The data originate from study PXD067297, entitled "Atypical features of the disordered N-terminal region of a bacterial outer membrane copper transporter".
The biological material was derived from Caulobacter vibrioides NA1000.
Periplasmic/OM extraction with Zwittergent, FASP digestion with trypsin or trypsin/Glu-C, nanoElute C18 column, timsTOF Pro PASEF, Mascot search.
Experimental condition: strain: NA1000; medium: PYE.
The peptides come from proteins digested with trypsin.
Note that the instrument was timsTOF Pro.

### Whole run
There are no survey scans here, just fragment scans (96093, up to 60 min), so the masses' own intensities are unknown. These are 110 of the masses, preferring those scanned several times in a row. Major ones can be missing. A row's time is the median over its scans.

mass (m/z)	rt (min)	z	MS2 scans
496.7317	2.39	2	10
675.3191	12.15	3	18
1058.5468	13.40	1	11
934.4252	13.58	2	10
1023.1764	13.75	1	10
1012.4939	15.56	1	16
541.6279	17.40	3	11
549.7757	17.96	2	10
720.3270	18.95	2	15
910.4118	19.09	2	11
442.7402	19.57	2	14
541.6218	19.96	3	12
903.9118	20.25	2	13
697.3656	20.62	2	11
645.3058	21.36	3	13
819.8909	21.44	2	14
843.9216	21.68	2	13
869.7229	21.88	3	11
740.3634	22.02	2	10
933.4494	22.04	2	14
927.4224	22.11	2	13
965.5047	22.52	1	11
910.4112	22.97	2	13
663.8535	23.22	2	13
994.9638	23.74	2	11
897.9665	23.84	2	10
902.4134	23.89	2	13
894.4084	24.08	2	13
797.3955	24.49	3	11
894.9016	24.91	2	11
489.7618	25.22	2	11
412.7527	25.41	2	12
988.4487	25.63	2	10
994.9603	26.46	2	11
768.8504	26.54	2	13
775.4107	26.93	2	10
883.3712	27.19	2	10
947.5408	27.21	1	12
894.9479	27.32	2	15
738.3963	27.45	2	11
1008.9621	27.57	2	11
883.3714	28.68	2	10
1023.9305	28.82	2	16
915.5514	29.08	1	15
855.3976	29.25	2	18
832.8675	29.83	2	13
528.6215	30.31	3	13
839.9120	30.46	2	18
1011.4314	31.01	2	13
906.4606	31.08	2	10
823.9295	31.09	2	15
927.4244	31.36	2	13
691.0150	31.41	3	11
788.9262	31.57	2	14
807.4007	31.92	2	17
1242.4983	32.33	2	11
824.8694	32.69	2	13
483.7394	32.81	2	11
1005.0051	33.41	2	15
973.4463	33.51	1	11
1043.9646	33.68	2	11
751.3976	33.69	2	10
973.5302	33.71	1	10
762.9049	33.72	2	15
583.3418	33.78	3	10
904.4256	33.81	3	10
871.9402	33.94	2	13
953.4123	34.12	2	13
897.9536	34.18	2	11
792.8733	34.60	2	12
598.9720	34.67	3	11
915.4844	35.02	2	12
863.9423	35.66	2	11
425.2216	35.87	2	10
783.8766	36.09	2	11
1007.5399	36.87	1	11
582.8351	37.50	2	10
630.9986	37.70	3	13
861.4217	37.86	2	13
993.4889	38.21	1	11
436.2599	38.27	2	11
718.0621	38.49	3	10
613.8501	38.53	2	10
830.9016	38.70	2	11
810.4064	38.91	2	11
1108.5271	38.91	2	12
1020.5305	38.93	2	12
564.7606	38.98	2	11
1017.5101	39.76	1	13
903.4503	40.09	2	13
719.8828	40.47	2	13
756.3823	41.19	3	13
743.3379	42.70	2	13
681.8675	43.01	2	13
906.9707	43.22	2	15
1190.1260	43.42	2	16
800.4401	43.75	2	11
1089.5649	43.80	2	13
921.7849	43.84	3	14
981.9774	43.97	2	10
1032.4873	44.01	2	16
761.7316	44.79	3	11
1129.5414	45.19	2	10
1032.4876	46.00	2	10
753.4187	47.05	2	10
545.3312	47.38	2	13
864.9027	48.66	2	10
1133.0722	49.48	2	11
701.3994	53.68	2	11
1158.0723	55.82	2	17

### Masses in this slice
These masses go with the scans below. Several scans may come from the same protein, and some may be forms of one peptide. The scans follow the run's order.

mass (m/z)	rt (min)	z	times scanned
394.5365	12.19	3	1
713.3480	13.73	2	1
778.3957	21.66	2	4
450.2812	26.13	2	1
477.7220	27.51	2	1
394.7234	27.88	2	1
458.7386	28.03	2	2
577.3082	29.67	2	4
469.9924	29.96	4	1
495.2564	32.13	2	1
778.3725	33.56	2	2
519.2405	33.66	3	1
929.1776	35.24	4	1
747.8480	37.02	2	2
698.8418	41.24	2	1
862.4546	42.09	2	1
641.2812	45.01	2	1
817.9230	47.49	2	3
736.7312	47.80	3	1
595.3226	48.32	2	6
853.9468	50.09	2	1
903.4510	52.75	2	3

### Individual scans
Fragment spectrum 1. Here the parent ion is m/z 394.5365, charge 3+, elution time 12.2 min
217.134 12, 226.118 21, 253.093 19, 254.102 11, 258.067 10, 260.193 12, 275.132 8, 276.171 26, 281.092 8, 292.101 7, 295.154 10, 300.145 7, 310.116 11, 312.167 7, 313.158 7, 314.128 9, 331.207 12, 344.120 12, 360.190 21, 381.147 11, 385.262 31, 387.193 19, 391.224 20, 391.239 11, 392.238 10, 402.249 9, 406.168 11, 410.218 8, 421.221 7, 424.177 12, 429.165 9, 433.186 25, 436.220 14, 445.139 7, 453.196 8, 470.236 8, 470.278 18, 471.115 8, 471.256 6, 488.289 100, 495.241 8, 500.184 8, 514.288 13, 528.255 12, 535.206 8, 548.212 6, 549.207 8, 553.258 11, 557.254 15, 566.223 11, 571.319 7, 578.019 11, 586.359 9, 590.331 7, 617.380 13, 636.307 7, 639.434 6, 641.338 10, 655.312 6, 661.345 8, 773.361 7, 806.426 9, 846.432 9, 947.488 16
Peak labels:
391.239	y3 +PFK
488.289	y4 +P
846.432	y7 +DDK
947.488	y8 +T
566.223	b5
276.171	y2-H2O
470.278	y4-H2O
433.186	b4-H2O
548.212	b5-H2O
773.361	b7-H2O
429.165	internal-PTDD
Match: HPTDDKPPFK (confidence 99%)
From: Uncharacterized protein (CCNA_03789, A0A0H3CG11)

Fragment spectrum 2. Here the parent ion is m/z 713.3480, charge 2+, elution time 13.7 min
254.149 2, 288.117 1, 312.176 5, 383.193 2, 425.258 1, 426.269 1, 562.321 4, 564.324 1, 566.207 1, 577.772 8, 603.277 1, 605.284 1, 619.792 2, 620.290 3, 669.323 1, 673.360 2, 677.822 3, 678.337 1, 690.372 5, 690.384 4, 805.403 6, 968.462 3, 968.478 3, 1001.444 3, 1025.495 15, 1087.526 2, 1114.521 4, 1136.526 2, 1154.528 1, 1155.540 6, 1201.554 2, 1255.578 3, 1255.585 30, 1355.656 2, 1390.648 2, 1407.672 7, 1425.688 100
Peak labels:
312.176	y2 +HR
425.258	y3 +L
562.321	y4 +H
690.384	y5 +Q
805.403	y6 +D
968.462	y7 +Y
1025.495	y8 +G
1154.528	y9 +E
577.772	y9^2
1255.578	y10 +T
677.822	y11^2 +V
1001.444	b9
1114.521	b10 +L
673.360	y5-NH3
1136.526	y9-H2O
619.792	y10-NH3^2
669.323	y11-NH3^2
254.149	b3-H2O
383.193	b4-H2O
603.277	b6-H2O
1425.688	prec
288.117	internal-TEG
Match: AVTEGYDQHLHR (confidence 99%)
From: Aminotransferase class I family protein (CCNA_02244, A0A0H3C9C3)

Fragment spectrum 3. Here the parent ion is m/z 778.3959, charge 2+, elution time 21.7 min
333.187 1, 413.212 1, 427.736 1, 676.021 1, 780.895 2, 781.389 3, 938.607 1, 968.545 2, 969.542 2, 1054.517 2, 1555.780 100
Peak labels:
968.545	y8
1054.517	b9
427.736	y7-NH3^2
1555.780	prec
969.542	y8 isotope
Match: VMNNEPNVRPVMR (confidence 60%); alternatively other (confidence 40%)
From: SalR-family ligand-binding transcriptional regulator (CCNA_02401, A0A0H3CAD0), if the peptide is right

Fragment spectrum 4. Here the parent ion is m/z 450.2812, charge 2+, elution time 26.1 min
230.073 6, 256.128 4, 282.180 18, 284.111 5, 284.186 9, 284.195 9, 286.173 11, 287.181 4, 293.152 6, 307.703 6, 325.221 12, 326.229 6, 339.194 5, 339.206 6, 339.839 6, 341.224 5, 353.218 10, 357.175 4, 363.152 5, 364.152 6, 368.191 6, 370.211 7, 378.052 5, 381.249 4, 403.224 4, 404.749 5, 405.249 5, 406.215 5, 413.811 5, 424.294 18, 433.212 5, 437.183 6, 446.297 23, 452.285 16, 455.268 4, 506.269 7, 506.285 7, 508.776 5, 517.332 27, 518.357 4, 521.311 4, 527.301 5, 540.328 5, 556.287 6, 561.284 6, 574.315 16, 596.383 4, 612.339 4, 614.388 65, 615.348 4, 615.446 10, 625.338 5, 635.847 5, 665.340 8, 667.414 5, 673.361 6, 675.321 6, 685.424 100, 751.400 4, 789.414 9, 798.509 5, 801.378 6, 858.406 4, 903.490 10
Peak labels: -
Match: unidentified

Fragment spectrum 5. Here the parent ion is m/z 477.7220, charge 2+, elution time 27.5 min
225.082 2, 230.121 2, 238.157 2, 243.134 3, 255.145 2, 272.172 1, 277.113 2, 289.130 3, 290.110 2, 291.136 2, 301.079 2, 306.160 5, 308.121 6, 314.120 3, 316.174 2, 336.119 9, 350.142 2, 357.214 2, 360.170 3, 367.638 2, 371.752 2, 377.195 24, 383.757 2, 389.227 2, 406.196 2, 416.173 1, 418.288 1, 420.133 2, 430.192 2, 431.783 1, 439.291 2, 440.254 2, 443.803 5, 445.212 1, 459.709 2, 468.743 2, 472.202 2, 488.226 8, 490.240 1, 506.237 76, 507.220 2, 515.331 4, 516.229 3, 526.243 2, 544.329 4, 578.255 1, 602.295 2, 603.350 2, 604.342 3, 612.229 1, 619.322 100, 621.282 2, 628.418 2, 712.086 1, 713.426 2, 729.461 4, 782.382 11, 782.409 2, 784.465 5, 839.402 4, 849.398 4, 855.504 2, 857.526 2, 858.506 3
Peak labels:
306.160	y2 +MR
377.195	y3 +A
506.237	y4 +E
619.322	y5 +L
782.382	y6 +Y
839.402	y7 +G
336.119	b3 +DGY
289.130	y2-NH3
360.170	y3-NH3
488.226	y4-H2O
602.295	y5-NH3
308.121	a3
243.134	internal-LE
406.196	internal-YLE
445.212	internal-LEAM
Match: DGYLEAMR (confidence 99%)
From: SalR-family ligand-binding transcriptional regulator (CCNA_02401, A0A0H3CAD0)

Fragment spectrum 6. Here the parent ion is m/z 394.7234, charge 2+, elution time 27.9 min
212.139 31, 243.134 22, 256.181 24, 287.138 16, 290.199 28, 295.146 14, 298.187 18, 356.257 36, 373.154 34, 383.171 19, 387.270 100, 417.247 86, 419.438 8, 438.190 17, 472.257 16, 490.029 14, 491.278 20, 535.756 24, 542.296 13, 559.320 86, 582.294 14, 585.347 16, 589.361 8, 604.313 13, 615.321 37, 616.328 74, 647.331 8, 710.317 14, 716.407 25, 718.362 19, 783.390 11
Peak labels: -
Match: no reliable match

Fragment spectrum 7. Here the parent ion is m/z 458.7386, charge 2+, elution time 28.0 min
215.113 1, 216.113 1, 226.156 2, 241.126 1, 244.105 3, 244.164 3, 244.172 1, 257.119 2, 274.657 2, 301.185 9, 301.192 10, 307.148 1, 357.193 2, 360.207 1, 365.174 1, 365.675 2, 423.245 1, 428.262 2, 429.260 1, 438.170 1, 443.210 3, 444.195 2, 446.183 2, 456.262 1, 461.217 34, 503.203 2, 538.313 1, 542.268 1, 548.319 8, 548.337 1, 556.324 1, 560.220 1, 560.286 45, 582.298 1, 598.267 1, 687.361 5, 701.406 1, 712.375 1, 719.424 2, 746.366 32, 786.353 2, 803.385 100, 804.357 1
Peak labels:
244.164	y2 +PK
301.185	y3 +G
461.217	y4 +C[+57.0215]
560.286	y5 +V
746.366	y6 +W
803.385	y7 +G
357.193	b3 +IGW
456.262	b4 +V
226.156	y2-H2O
443.210	y4-H2O
444.195	y4-NH3
365.174	y6-NH3^2
786.353	y7-NH3
428.262	a4
446.183	internal-WVC[+57.0215]
503.203	internal-GWVC[+57.0215]
Match: IGWVC[+57.0215]GPK (confidence 99%)
From: Aminotransferase class I family protein (CCNA_02244, A0A0H3C9C3)

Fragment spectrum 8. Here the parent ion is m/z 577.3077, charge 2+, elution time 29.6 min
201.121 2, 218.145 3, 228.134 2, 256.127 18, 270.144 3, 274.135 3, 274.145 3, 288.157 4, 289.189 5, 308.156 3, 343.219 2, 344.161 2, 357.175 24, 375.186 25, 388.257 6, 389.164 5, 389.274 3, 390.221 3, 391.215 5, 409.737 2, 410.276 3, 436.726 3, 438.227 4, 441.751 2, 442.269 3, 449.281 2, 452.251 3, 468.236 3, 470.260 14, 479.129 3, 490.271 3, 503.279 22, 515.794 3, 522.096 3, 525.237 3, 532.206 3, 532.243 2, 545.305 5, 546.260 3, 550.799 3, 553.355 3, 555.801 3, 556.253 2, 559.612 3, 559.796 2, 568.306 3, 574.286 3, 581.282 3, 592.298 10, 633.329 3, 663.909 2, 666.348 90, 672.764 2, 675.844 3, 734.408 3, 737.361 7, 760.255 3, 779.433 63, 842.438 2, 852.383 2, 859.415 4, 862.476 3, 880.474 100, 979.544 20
Peak labels:
289.189	y3 +AAK
388.257	y4 +V
503.279	y5 +D
666.348	y6 +Y
779.433	y7 +I
390.221	y7^2
880.474	y8 +T
979.544	y9 +V
490.271	y9^2
274.135	b3 +SSV
375.186	b4 +T
201.121	y2-NH3
862.476	y8-H2O
256.127	b3-H2O
357.175	b4-H2O
470.260	b5-H2O
633.329	b6-H2O
568.306	prec-H2O^2
270.144	internal-SVT-H2O
288.157	internal-SVT
Match: SSVTIYDVAAK (confidence 99%)
From: SalR-family ligand-binding transcriptional regulator (CCNA_02401, A0A0H3CAD0)

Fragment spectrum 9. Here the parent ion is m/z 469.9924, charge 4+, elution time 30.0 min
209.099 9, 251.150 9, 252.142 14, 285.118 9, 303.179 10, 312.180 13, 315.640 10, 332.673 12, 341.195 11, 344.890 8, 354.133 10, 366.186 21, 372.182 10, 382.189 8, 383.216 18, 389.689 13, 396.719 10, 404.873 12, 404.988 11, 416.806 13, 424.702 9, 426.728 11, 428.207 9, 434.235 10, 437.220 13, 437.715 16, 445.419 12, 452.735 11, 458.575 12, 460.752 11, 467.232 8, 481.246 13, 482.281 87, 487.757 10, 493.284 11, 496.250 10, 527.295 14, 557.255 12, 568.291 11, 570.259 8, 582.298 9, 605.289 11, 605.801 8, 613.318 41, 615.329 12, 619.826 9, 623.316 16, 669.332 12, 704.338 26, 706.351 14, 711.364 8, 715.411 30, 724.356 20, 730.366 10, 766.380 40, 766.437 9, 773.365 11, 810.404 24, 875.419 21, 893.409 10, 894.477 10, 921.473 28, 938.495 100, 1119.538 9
Peak labels:
312.180	y2 +HR
383.216	y3 +A
482.281	y4 +V
613.318	y5 +M
568.291	b16^3
366.186	y3-NH3
724.356	y6-NH3
619.826	y11-NH3^2
467.232	b5-H2O
704.338	b7-NH3
1119.538	b11-NH3
Match: QGADLHVSTINQMVAHR (confidence 90%)
From: Aminotransferase class I family protein (CCNA_02244, A0A0H3C9C3)

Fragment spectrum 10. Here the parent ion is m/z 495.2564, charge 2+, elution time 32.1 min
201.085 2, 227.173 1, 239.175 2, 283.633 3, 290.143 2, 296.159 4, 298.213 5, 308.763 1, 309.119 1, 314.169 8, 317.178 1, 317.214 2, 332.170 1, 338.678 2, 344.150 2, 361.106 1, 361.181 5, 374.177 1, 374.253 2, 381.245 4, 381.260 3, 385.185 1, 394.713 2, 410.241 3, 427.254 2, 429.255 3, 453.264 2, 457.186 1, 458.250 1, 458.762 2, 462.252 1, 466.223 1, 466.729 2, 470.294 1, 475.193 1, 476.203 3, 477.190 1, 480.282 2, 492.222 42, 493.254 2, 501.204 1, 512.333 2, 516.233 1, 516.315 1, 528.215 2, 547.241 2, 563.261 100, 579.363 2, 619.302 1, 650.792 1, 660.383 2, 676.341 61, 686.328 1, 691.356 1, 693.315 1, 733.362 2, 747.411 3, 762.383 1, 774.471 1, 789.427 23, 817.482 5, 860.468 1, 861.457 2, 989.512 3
Peak labels:
290.143	y2 +DR
361.181	y3 +A
492.222	y4 +M
563.261	y5 +A
676.341	y6 +L
338.678	y6^2
789.427	y7 +L
860.468	y8 +A
201.085	b2 +EA
314.169	b3 +L
427.254	b4 +L
475.193	y4-NH3
296.159	b3-H2O
480.282	b5-H2O
227.173	internal-LL
298.213	internal-ALL
429.255	internal-LLAM
Match: EALLAMADR (confidence 99%)
From: Aminotransferase class I family protein (CCNA_02244, A0A0H3C9C3)

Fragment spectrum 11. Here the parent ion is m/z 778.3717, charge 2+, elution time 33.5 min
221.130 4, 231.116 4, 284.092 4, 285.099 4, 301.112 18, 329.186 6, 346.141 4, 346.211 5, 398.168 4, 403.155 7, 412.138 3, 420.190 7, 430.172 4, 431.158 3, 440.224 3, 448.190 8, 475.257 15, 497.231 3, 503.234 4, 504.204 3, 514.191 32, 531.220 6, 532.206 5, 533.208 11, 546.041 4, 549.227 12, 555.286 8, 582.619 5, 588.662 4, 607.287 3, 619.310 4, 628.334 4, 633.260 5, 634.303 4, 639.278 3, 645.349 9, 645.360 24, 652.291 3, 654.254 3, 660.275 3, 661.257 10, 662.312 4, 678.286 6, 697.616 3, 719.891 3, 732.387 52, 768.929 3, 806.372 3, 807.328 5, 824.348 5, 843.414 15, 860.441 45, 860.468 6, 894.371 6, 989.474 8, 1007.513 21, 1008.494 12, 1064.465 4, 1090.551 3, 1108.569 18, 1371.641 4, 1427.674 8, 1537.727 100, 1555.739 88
Peak labels:
346.211	y3 +QAK
475.257	y4 +E
645.360	y6 +GL
732.387	y7 +S
860.441	y8 +Q
1007.513	y9 +F
1108.569	y10 +T
1427.674	y13 +GDF
301.112	b3 +QGD
448.190	b4 +F
549.227	b5 +T
824.348	b7 +FQ
329.186	y3-NH3
628.334	y6-NH3
843.414	y8-NH3
1090.551	y10-H2O
619.310	y11-H2O^2
284.092	b3-NH3
430.172	b4-H2O
431.158	b4-NH3
531.220	b5-H2O
532.206	b5-NH3
678.286	b6-H2O
807.328	b7-NH3
894.371	b8-NH3
1064.465	b10-NH3
420.190	a4
1555.739	prec
Match: QGDFTFQSGLEQAK (confidence 99%)
From: SalR-family ligand-binding transcriptional regulator (CCNA_02401, A0A0H3CAD0)

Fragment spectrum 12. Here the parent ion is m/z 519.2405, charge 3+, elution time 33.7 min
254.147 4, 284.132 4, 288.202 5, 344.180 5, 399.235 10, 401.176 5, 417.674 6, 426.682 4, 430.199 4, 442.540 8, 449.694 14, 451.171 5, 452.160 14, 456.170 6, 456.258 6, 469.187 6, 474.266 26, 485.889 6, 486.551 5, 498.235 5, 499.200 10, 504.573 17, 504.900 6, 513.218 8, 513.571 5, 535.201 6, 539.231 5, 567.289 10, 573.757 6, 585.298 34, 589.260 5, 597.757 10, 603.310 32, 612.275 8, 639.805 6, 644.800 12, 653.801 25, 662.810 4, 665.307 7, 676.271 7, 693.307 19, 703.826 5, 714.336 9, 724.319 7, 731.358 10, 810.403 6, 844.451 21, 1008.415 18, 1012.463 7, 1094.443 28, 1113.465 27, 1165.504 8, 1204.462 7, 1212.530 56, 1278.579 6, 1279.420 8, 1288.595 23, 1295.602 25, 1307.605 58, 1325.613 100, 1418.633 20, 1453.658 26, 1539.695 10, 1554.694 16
Peak labels: -
Match: unknown

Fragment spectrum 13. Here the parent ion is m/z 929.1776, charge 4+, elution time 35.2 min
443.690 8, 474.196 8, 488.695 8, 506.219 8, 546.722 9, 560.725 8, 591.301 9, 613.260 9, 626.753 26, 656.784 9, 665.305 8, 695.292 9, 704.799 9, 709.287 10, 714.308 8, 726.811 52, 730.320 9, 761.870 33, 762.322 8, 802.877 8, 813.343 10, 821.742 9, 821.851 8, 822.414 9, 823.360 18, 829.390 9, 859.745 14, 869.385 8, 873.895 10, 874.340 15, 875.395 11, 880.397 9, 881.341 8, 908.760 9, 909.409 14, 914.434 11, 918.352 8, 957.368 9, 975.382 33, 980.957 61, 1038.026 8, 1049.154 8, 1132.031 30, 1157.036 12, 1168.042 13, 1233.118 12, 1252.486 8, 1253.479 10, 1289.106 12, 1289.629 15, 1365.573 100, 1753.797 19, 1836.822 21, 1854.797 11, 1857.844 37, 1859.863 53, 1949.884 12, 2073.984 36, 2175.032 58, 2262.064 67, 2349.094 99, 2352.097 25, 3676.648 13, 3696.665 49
Peak labels:
665.305	y10^2
823.360	y13^2 +STQ
873.895	y14^2 +T
1859.863	y15 +L
980.957	y16^2 +T
2073.984	y17 +L
2175.032	y18 +T
2262.064	y19 +S
2349.094	y20 +S
714.308	b7
874.340	b8 +C[+57.0215]
975.382	b9 +T
1252.486	b11 +YN
1365.573	b12 +L
1753.797	b16
1854.797	b17 +T
656.784	y10-NH3^2
957.368	b9-H2O
1836.822	b17-H2O
1949.884	b18-H2O
613.260	internal-PQNSAD
1253.479	b11 isotope
Match: TPQNSADC[+57.0215]TYNLSSTLTLTSTQYNSHKEYTC[+57.0215]K (confidence 90%)

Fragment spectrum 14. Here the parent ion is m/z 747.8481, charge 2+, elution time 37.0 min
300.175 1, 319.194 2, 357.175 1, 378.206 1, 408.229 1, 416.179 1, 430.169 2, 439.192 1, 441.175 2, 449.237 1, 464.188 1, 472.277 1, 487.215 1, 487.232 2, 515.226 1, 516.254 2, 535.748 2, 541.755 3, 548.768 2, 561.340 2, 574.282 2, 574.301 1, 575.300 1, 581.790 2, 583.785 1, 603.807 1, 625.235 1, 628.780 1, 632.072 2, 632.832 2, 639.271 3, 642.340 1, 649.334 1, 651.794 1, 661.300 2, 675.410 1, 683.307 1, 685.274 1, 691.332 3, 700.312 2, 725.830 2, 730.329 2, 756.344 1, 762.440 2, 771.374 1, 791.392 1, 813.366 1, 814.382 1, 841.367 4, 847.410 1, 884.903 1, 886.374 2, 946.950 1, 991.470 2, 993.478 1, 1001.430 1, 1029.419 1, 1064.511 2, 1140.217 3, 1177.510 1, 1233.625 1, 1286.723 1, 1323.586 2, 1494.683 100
Peak labels:
319.194	y3 +TAK
841.367	b6
1029.419	b8 +MG
515.226	b8^2
639.271	b10^2 +FT
449.237	y4-NH3
813.366	a6
1001.430	a8
1494.683	prec
Match: GRDYYWMGFTAK (confidence 90%)
From: 5'-nucleotidase SurE (surE, B8GX52)

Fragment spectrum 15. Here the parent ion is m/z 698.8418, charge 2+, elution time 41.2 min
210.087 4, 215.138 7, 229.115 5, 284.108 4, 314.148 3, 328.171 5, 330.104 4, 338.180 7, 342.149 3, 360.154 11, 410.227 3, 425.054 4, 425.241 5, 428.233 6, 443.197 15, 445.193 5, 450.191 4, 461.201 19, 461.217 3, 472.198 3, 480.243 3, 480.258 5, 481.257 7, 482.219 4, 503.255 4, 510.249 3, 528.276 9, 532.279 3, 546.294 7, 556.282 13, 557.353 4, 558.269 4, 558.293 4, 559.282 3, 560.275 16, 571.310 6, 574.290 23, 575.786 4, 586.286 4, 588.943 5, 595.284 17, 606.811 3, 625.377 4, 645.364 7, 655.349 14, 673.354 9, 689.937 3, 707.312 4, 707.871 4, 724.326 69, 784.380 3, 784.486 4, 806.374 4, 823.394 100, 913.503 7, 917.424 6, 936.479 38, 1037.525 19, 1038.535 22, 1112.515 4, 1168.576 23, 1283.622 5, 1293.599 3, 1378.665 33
Peak labels:
338.180	y2 +YR
480.258	y4 +AA
595.284	y5 +D
724.326	y6 +E
823.394	y7 +V
936.479	y8 +L
1037.525	y9 +T
1168.576	y10 +M
229.115	b2 +LD
360.154	b3 +M
461.201	b4 +T
574.290	b5 +L
673.354	b6 +V
917.424	b8 +ED
707.312	y6-NH3
806.374	y7-NH3
575.786	y10-H2O^2
342.149	b3-H2O
443.197	b4-H2O
556.282	b5-H2O
655.349	b6-H2O
784.380	b7-H2O
546.294	a5
645.364	a6
215.138	internal-TL
1038.535	y9 isotope
Match: LDMTLVEDAAYR (confidence 99%)
From: Aminotransferase class I family protein (CCNA_02244, A0A0H3C9C3)

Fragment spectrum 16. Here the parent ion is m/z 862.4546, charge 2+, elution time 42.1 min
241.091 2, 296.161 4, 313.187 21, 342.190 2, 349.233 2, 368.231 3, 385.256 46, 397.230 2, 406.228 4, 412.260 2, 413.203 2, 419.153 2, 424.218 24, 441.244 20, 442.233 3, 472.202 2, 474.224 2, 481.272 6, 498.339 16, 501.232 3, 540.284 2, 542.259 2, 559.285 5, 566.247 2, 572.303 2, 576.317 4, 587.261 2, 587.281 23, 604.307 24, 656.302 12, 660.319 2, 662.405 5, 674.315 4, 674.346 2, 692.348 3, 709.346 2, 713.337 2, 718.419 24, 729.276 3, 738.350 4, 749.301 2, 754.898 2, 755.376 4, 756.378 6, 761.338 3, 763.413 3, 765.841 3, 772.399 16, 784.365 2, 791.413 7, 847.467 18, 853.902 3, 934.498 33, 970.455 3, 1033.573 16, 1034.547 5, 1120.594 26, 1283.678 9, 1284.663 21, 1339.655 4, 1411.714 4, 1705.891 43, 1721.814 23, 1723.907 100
Peak labels:
385.256	y3 +PLR
498.339	y4 +L
718.419	y6 +GY
847.467	y7 +E
934.498	y8 +S
1033.573	y9 +V
1120.594	y10 +S
1283.678	y11 +Y
1411.714	y12 +Q
313.187	b3 +QAL
441.244	b4 +Q
604.307	b5 +Y
1339.655	b12
368.231	y3-NH3
296.161	b3-NH3
424.218	b4-NH3
587.281	b5-NH3
674.315	b6-NH3
772.399	b7-H2O
576.317	a5
1723.907	prec
Match: QALQYSVSEGYLPLR (confidence 99%)
From: Aminotransferase class I family protein (CCNA_02244, A0A0H3C9C3)

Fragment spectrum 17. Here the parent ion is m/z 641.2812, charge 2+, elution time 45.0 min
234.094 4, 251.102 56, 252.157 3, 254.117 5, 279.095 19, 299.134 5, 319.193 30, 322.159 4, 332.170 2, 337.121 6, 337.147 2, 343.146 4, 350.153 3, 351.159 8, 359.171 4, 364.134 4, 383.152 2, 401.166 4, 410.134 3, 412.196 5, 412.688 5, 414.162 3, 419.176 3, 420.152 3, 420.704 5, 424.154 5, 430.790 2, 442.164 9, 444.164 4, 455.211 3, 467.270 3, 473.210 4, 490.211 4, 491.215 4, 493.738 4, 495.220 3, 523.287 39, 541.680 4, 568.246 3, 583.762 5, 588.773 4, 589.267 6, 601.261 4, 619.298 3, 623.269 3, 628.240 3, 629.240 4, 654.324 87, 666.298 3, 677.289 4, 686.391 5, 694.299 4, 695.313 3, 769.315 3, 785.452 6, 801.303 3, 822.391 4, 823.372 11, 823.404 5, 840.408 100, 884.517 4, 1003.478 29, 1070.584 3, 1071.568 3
Peak labels:
319.193	y3 +TAK
523.287	y5 +GF
654.324	y6 +M
840.408	y7 +W
420.704	y7^2
1003.478	y8 +Y
583.762	y9^2 +Y
279.095	b2 +DY
442.164	b3 +Y
628.240	b4 +W
822.391	y7-H2O
823.372	y7-NH3
412.196	y7-NH3^2
424.154	b3-H2O
251.102	a2
414.162	a3
Match: DYYWMGFTAK (confidence 99%)
From: 5'-nucleotidase SurE (surE, B8GX52)

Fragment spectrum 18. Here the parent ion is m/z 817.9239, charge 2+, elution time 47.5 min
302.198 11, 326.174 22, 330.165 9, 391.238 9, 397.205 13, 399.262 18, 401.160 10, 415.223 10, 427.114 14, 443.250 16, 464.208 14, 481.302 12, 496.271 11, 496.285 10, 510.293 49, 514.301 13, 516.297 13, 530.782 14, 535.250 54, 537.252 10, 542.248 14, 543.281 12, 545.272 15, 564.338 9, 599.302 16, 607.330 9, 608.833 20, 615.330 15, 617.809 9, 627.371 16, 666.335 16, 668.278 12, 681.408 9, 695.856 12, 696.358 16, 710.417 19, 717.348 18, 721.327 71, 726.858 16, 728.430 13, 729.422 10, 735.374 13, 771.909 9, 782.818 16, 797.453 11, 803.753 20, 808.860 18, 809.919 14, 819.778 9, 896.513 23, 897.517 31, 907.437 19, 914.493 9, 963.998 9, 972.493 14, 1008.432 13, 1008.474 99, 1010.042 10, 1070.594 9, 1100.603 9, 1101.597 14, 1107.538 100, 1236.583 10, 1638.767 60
Peak labels:
464.208	y4
535.250	y5 +A
721.327	y6 +W
907.437	y8 +SV
1008.474	y9 +T
1107.538	y10 +V
1236.583	y11 +E
399.262	b4
627.371	b6 +EV
728.430	b7 +T
1100.603	b10 +SVW
545.272	y10-H2O^2
717.348	y13-NH3^2
510.293	b5-H2O
710.417	b7-H2O
797.453	b8-H2O
896.513	b9-H2O
330.165	internal-TEV
443.250	internal-ITEV
Match: ALITEVTSVWASSDR (confidence 99%)
From: Uncharacterized protein (CCNA_03789, A0A0H3CG11)

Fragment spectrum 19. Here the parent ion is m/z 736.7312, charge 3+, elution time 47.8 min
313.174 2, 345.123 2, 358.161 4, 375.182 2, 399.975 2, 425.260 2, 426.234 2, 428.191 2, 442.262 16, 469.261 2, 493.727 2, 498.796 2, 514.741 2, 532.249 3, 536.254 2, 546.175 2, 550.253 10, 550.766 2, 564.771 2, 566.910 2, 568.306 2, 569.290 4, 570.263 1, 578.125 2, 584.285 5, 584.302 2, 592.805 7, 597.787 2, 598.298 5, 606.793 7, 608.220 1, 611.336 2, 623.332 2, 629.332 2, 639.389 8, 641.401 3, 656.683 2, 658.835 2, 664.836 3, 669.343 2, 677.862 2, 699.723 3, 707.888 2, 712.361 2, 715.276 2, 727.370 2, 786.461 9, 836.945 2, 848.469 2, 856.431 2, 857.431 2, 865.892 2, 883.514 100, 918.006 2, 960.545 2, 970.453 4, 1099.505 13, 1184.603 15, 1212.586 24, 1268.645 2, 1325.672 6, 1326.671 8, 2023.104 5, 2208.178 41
Peak labels:
425.260	y3 +IHR
639.389	y5 +TL
786.461	y6 +F
883.514	y7 +P
442.262	y7^2
498.796	y8^2 +L
918.006	y15^2
2023.104	y17 +ST
970.453	b10
1099.505	b11 +E
550.253	b11^2
1212.586	b12 +L
606.793	b12^2
1325.672	b13 +L
597.787	b12-H2O^2
2208.178	prec
358.161	internal-DEL
1326.671	b13 isotope
Match: GGASTERPVDELLPFTLIHR (confidence 90%)
From: SalR-family ligand-binding transcriptional regulator (CCNA_02401, A0A0H3CAD0)

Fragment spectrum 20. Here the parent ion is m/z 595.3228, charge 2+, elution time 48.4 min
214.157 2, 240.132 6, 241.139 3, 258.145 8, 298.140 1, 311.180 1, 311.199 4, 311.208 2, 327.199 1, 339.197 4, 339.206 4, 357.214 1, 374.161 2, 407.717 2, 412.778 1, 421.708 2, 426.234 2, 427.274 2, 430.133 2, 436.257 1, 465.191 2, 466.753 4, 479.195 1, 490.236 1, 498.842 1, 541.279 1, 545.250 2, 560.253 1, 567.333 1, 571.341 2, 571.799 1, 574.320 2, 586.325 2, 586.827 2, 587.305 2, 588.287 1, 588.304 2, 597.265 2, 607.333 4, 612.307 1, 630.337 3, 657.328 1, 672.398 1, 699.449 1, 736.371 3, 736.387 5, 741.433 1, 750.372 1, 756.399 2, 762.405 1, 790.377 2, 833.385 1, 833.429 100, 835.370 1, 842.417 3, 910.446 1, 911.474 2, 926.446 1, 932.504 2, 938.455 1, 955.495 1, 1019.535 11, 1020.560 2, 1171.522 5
Peak labels:
607.333	y4
736.371	y5 +E
833.429	y6 +P
932.504	y7 +V
466.753	y7^2
1019.535	y8 +S
258.145	b3 +GLS
357.214	b4 +V
240.132	b3-H2O
339.206	b4-H2O
436.257	b5-H2O
586.325	prec-H2O^2
560.253	internal-PEFW
586.827	prec-H2O^2 isotope
Match: GLSVPEFWVR (confidence 99%)
From: SalR-family ligand-binding transcriptional regulator (CCNA_02401, A0A0H3CAD0)

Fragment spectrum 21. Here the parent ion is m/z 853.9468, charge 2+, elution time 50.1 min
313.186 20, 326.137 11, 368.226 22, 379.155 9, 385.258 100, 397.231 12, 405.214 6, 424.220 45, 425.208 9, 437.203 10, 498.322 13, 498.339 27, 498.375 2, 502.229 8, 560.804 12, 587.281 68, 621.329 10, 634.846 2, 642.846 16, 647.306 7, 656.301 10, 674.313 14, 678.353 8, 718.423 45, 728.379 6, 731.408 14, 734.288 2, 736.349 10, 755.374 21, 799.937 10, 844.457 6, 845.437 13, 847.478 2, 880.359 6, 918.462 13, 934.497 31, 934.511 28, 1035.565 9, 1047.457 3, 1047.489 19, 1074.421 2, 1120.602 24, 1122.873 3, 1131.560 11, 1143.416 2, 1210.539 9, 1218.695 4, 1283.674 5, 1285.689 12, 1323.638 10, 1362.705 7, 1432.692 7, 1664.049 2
Against scan 16, this peptide measures about 17.02 Da lighter. Shared peaks include scan 16's y3, y4, y6, y7, y8, y10 and y11. Shifted by that mass: that scan's b4 to 424.220, b5 to 587.281.
Peak labels:
385.258	y3 +PLR
498.339	y4 +L
718.423	y6 +GY
847.478	y7 +E
934.497	y8 +S
1120.602	y10 +SV
560.804	y10^2
1283.674	y11 +Y
424.220	b4
587.281	b5 +Y
674.313	b6 +S
368.226	y3-NH3
656.301	b6-H2O
755.374	b7-H2O
845.437	prec-NH3^2
313.186	internal-ALQ
405.214	internal-LQY
437.203	internal-YSVS
Match: [-17.0265]-QALQYSVSEGYLPLR (confidence 90%)
From: Aminotransferase class I family protein (CCNA_02244, A0A0H3C9C3)

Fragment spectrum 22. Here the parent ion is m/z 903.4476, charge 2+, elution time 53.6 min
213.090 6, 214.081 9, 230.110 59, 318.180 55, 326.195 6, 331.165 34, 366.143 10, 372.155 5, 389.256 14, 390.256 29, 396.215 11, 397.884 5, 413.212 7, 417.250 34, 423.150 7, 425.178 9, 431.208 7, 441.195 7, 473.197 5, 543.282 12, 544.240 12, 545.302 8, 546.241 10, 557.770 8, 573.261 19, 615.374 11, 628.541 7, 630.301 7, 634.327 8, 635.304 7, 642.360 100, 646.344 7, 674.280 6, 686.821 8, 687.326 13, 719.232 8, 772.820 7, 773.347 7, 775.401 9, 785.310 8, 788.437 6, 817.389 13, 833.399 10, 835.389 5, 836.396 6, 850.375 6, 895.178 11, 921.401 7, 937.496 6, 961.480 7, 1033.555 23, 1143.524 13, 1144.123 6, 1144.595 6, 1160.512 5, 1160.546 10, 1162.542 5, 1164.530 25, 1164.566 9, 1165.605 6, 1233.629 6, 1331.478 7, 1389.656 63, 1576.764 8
Peak labels:
230.110	y2 +PN
331.165	y3 +T
573.261	y5 +NQ
773.347	y7 +AE
1164.530	y10 +PFF
1389.656	y13 +PGA
318.180	b3 +VAF
417.250	b4 +V
642.360	b7 +PGA
1033.555	b10 +PFF
1233.629	b12 +AE
1576.764	b15 +NQT
213.090	y2-NH3
389.256	a4
473.197	internal-ENQT
Match: VAFVPGAPFFAENQTPN (confidence 90%)
From: Aminotransferase class I family protein (CCNA_02244, A0A0H3C9C3)

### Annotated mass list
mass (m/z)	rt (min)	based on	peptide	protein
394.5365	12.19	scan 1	HPTDDKPPFK	Uncharacterized protein (A0A0H3CG11)
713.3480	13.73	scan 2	AVTEGYDQHLHR	Aminotransferase class I family protein (A0A0H3C9C3)
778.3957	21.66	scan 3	VMNNEPNVRPVMR (uncertain)	SalR-family ligand-binding transcriptional regulator (A0A0H3CAD0), if the peptide is right
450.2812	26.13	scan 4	not assigned	-
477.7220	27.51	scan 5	DGYLEAMR	SalR-family ligand-binding transcriptional regulator (A0A0H3CAD0)
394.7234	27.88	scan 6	not assigned	-
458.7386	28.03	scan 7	IGWVC[+57.0215]GPK	Aminotransferase class I family protein (A0A0H3C9C3)
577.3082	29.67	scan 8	SSVTIYDVAAK	SalR-family ligand-binding transcriptional regulator (A0A0H3CAD0)
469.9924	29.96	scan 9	QGADLHVSTINQMVAHR	Aminotransferase class I family protein (A0A0H3C9C3)
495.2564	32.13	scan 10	EALLAMADR	Aminotransferase class I family protein (A0A0H3C9C3)
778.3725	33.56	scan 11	QGDFTFQSGLEQAK	SalR-family ligand-binding transcriptional regulator (A0A0H3CAD0)
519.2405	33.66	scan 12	not assigned	-
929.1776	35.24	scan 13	TPQNSADC[+57.0215]TYNLSSTLTLTSTQYNSHKEYTC[+57.0215]K	-
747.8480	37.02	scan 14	GRDYYWMGFTAK	surE
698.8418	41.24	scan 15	LDMTLVEDAAYR	Aminotransferase class I family protein (A0A0H3C9C3)
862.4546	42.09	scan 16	QALQYSVSEGYLPLR	Aminotransferase class I family protein (A0A0H3C9C3)
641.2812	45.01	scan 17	DYYWMGFTAK	surE
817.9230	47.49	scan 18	ALITEVTSVWASSDR	Uncharacterized protein (A0A0H3CG11)
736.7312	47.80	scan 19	GGASTERPVDELLPFTLIHR	SalR-family ligand-binding transcriptional regulator (A0A0H3CAD0)
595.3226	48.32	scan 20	GLSVPEFWVR	SalR-family ligand-binding transcriptional regulator (A0A0H3CAD0)
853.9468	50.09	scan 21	[-17.0265]-QALQYSVSEGYLPLR	Aminotransferase class I family protein (A0A0H3C9C3)
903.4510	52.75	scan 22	VAFVPGAPFFAENQTPN	Aminotransferase class I family protein (A0A0H3C9C3)

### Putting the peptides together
- Scans 1 and 18: 2 peptides of Uncharacterized protein (CCNA_03789, A0A0H3CG11). These scans cover residues 56-70 and 76-85 of its 127 residues.
- Scans 2, 7, 9, 10, 15, 16, 21 and 22: 7 peptides of Aminotransferase class I family protein (CCNA_02244, A0A0H3C9C3). These scans cover residues 85-99, 210-230, 274-281, 292-320 and 378-394 of its 425 residues.
- Scans 5, 8, 11, 19 and 20: 5 peptides of SalR-family ligand-binding transcriptional regulator (CCNA_02401, A0A0H3CAD0). These scans cover residues 2-12, 210-217, 220-243 and 323-342 of its 350 residues. Scan 3 may belong here too.
- Scans 14 and 17: 2 peptides of 5'-nucleotidase SurE (surE, B8GX52). These scans cover residues 202-213 of its 263 residues.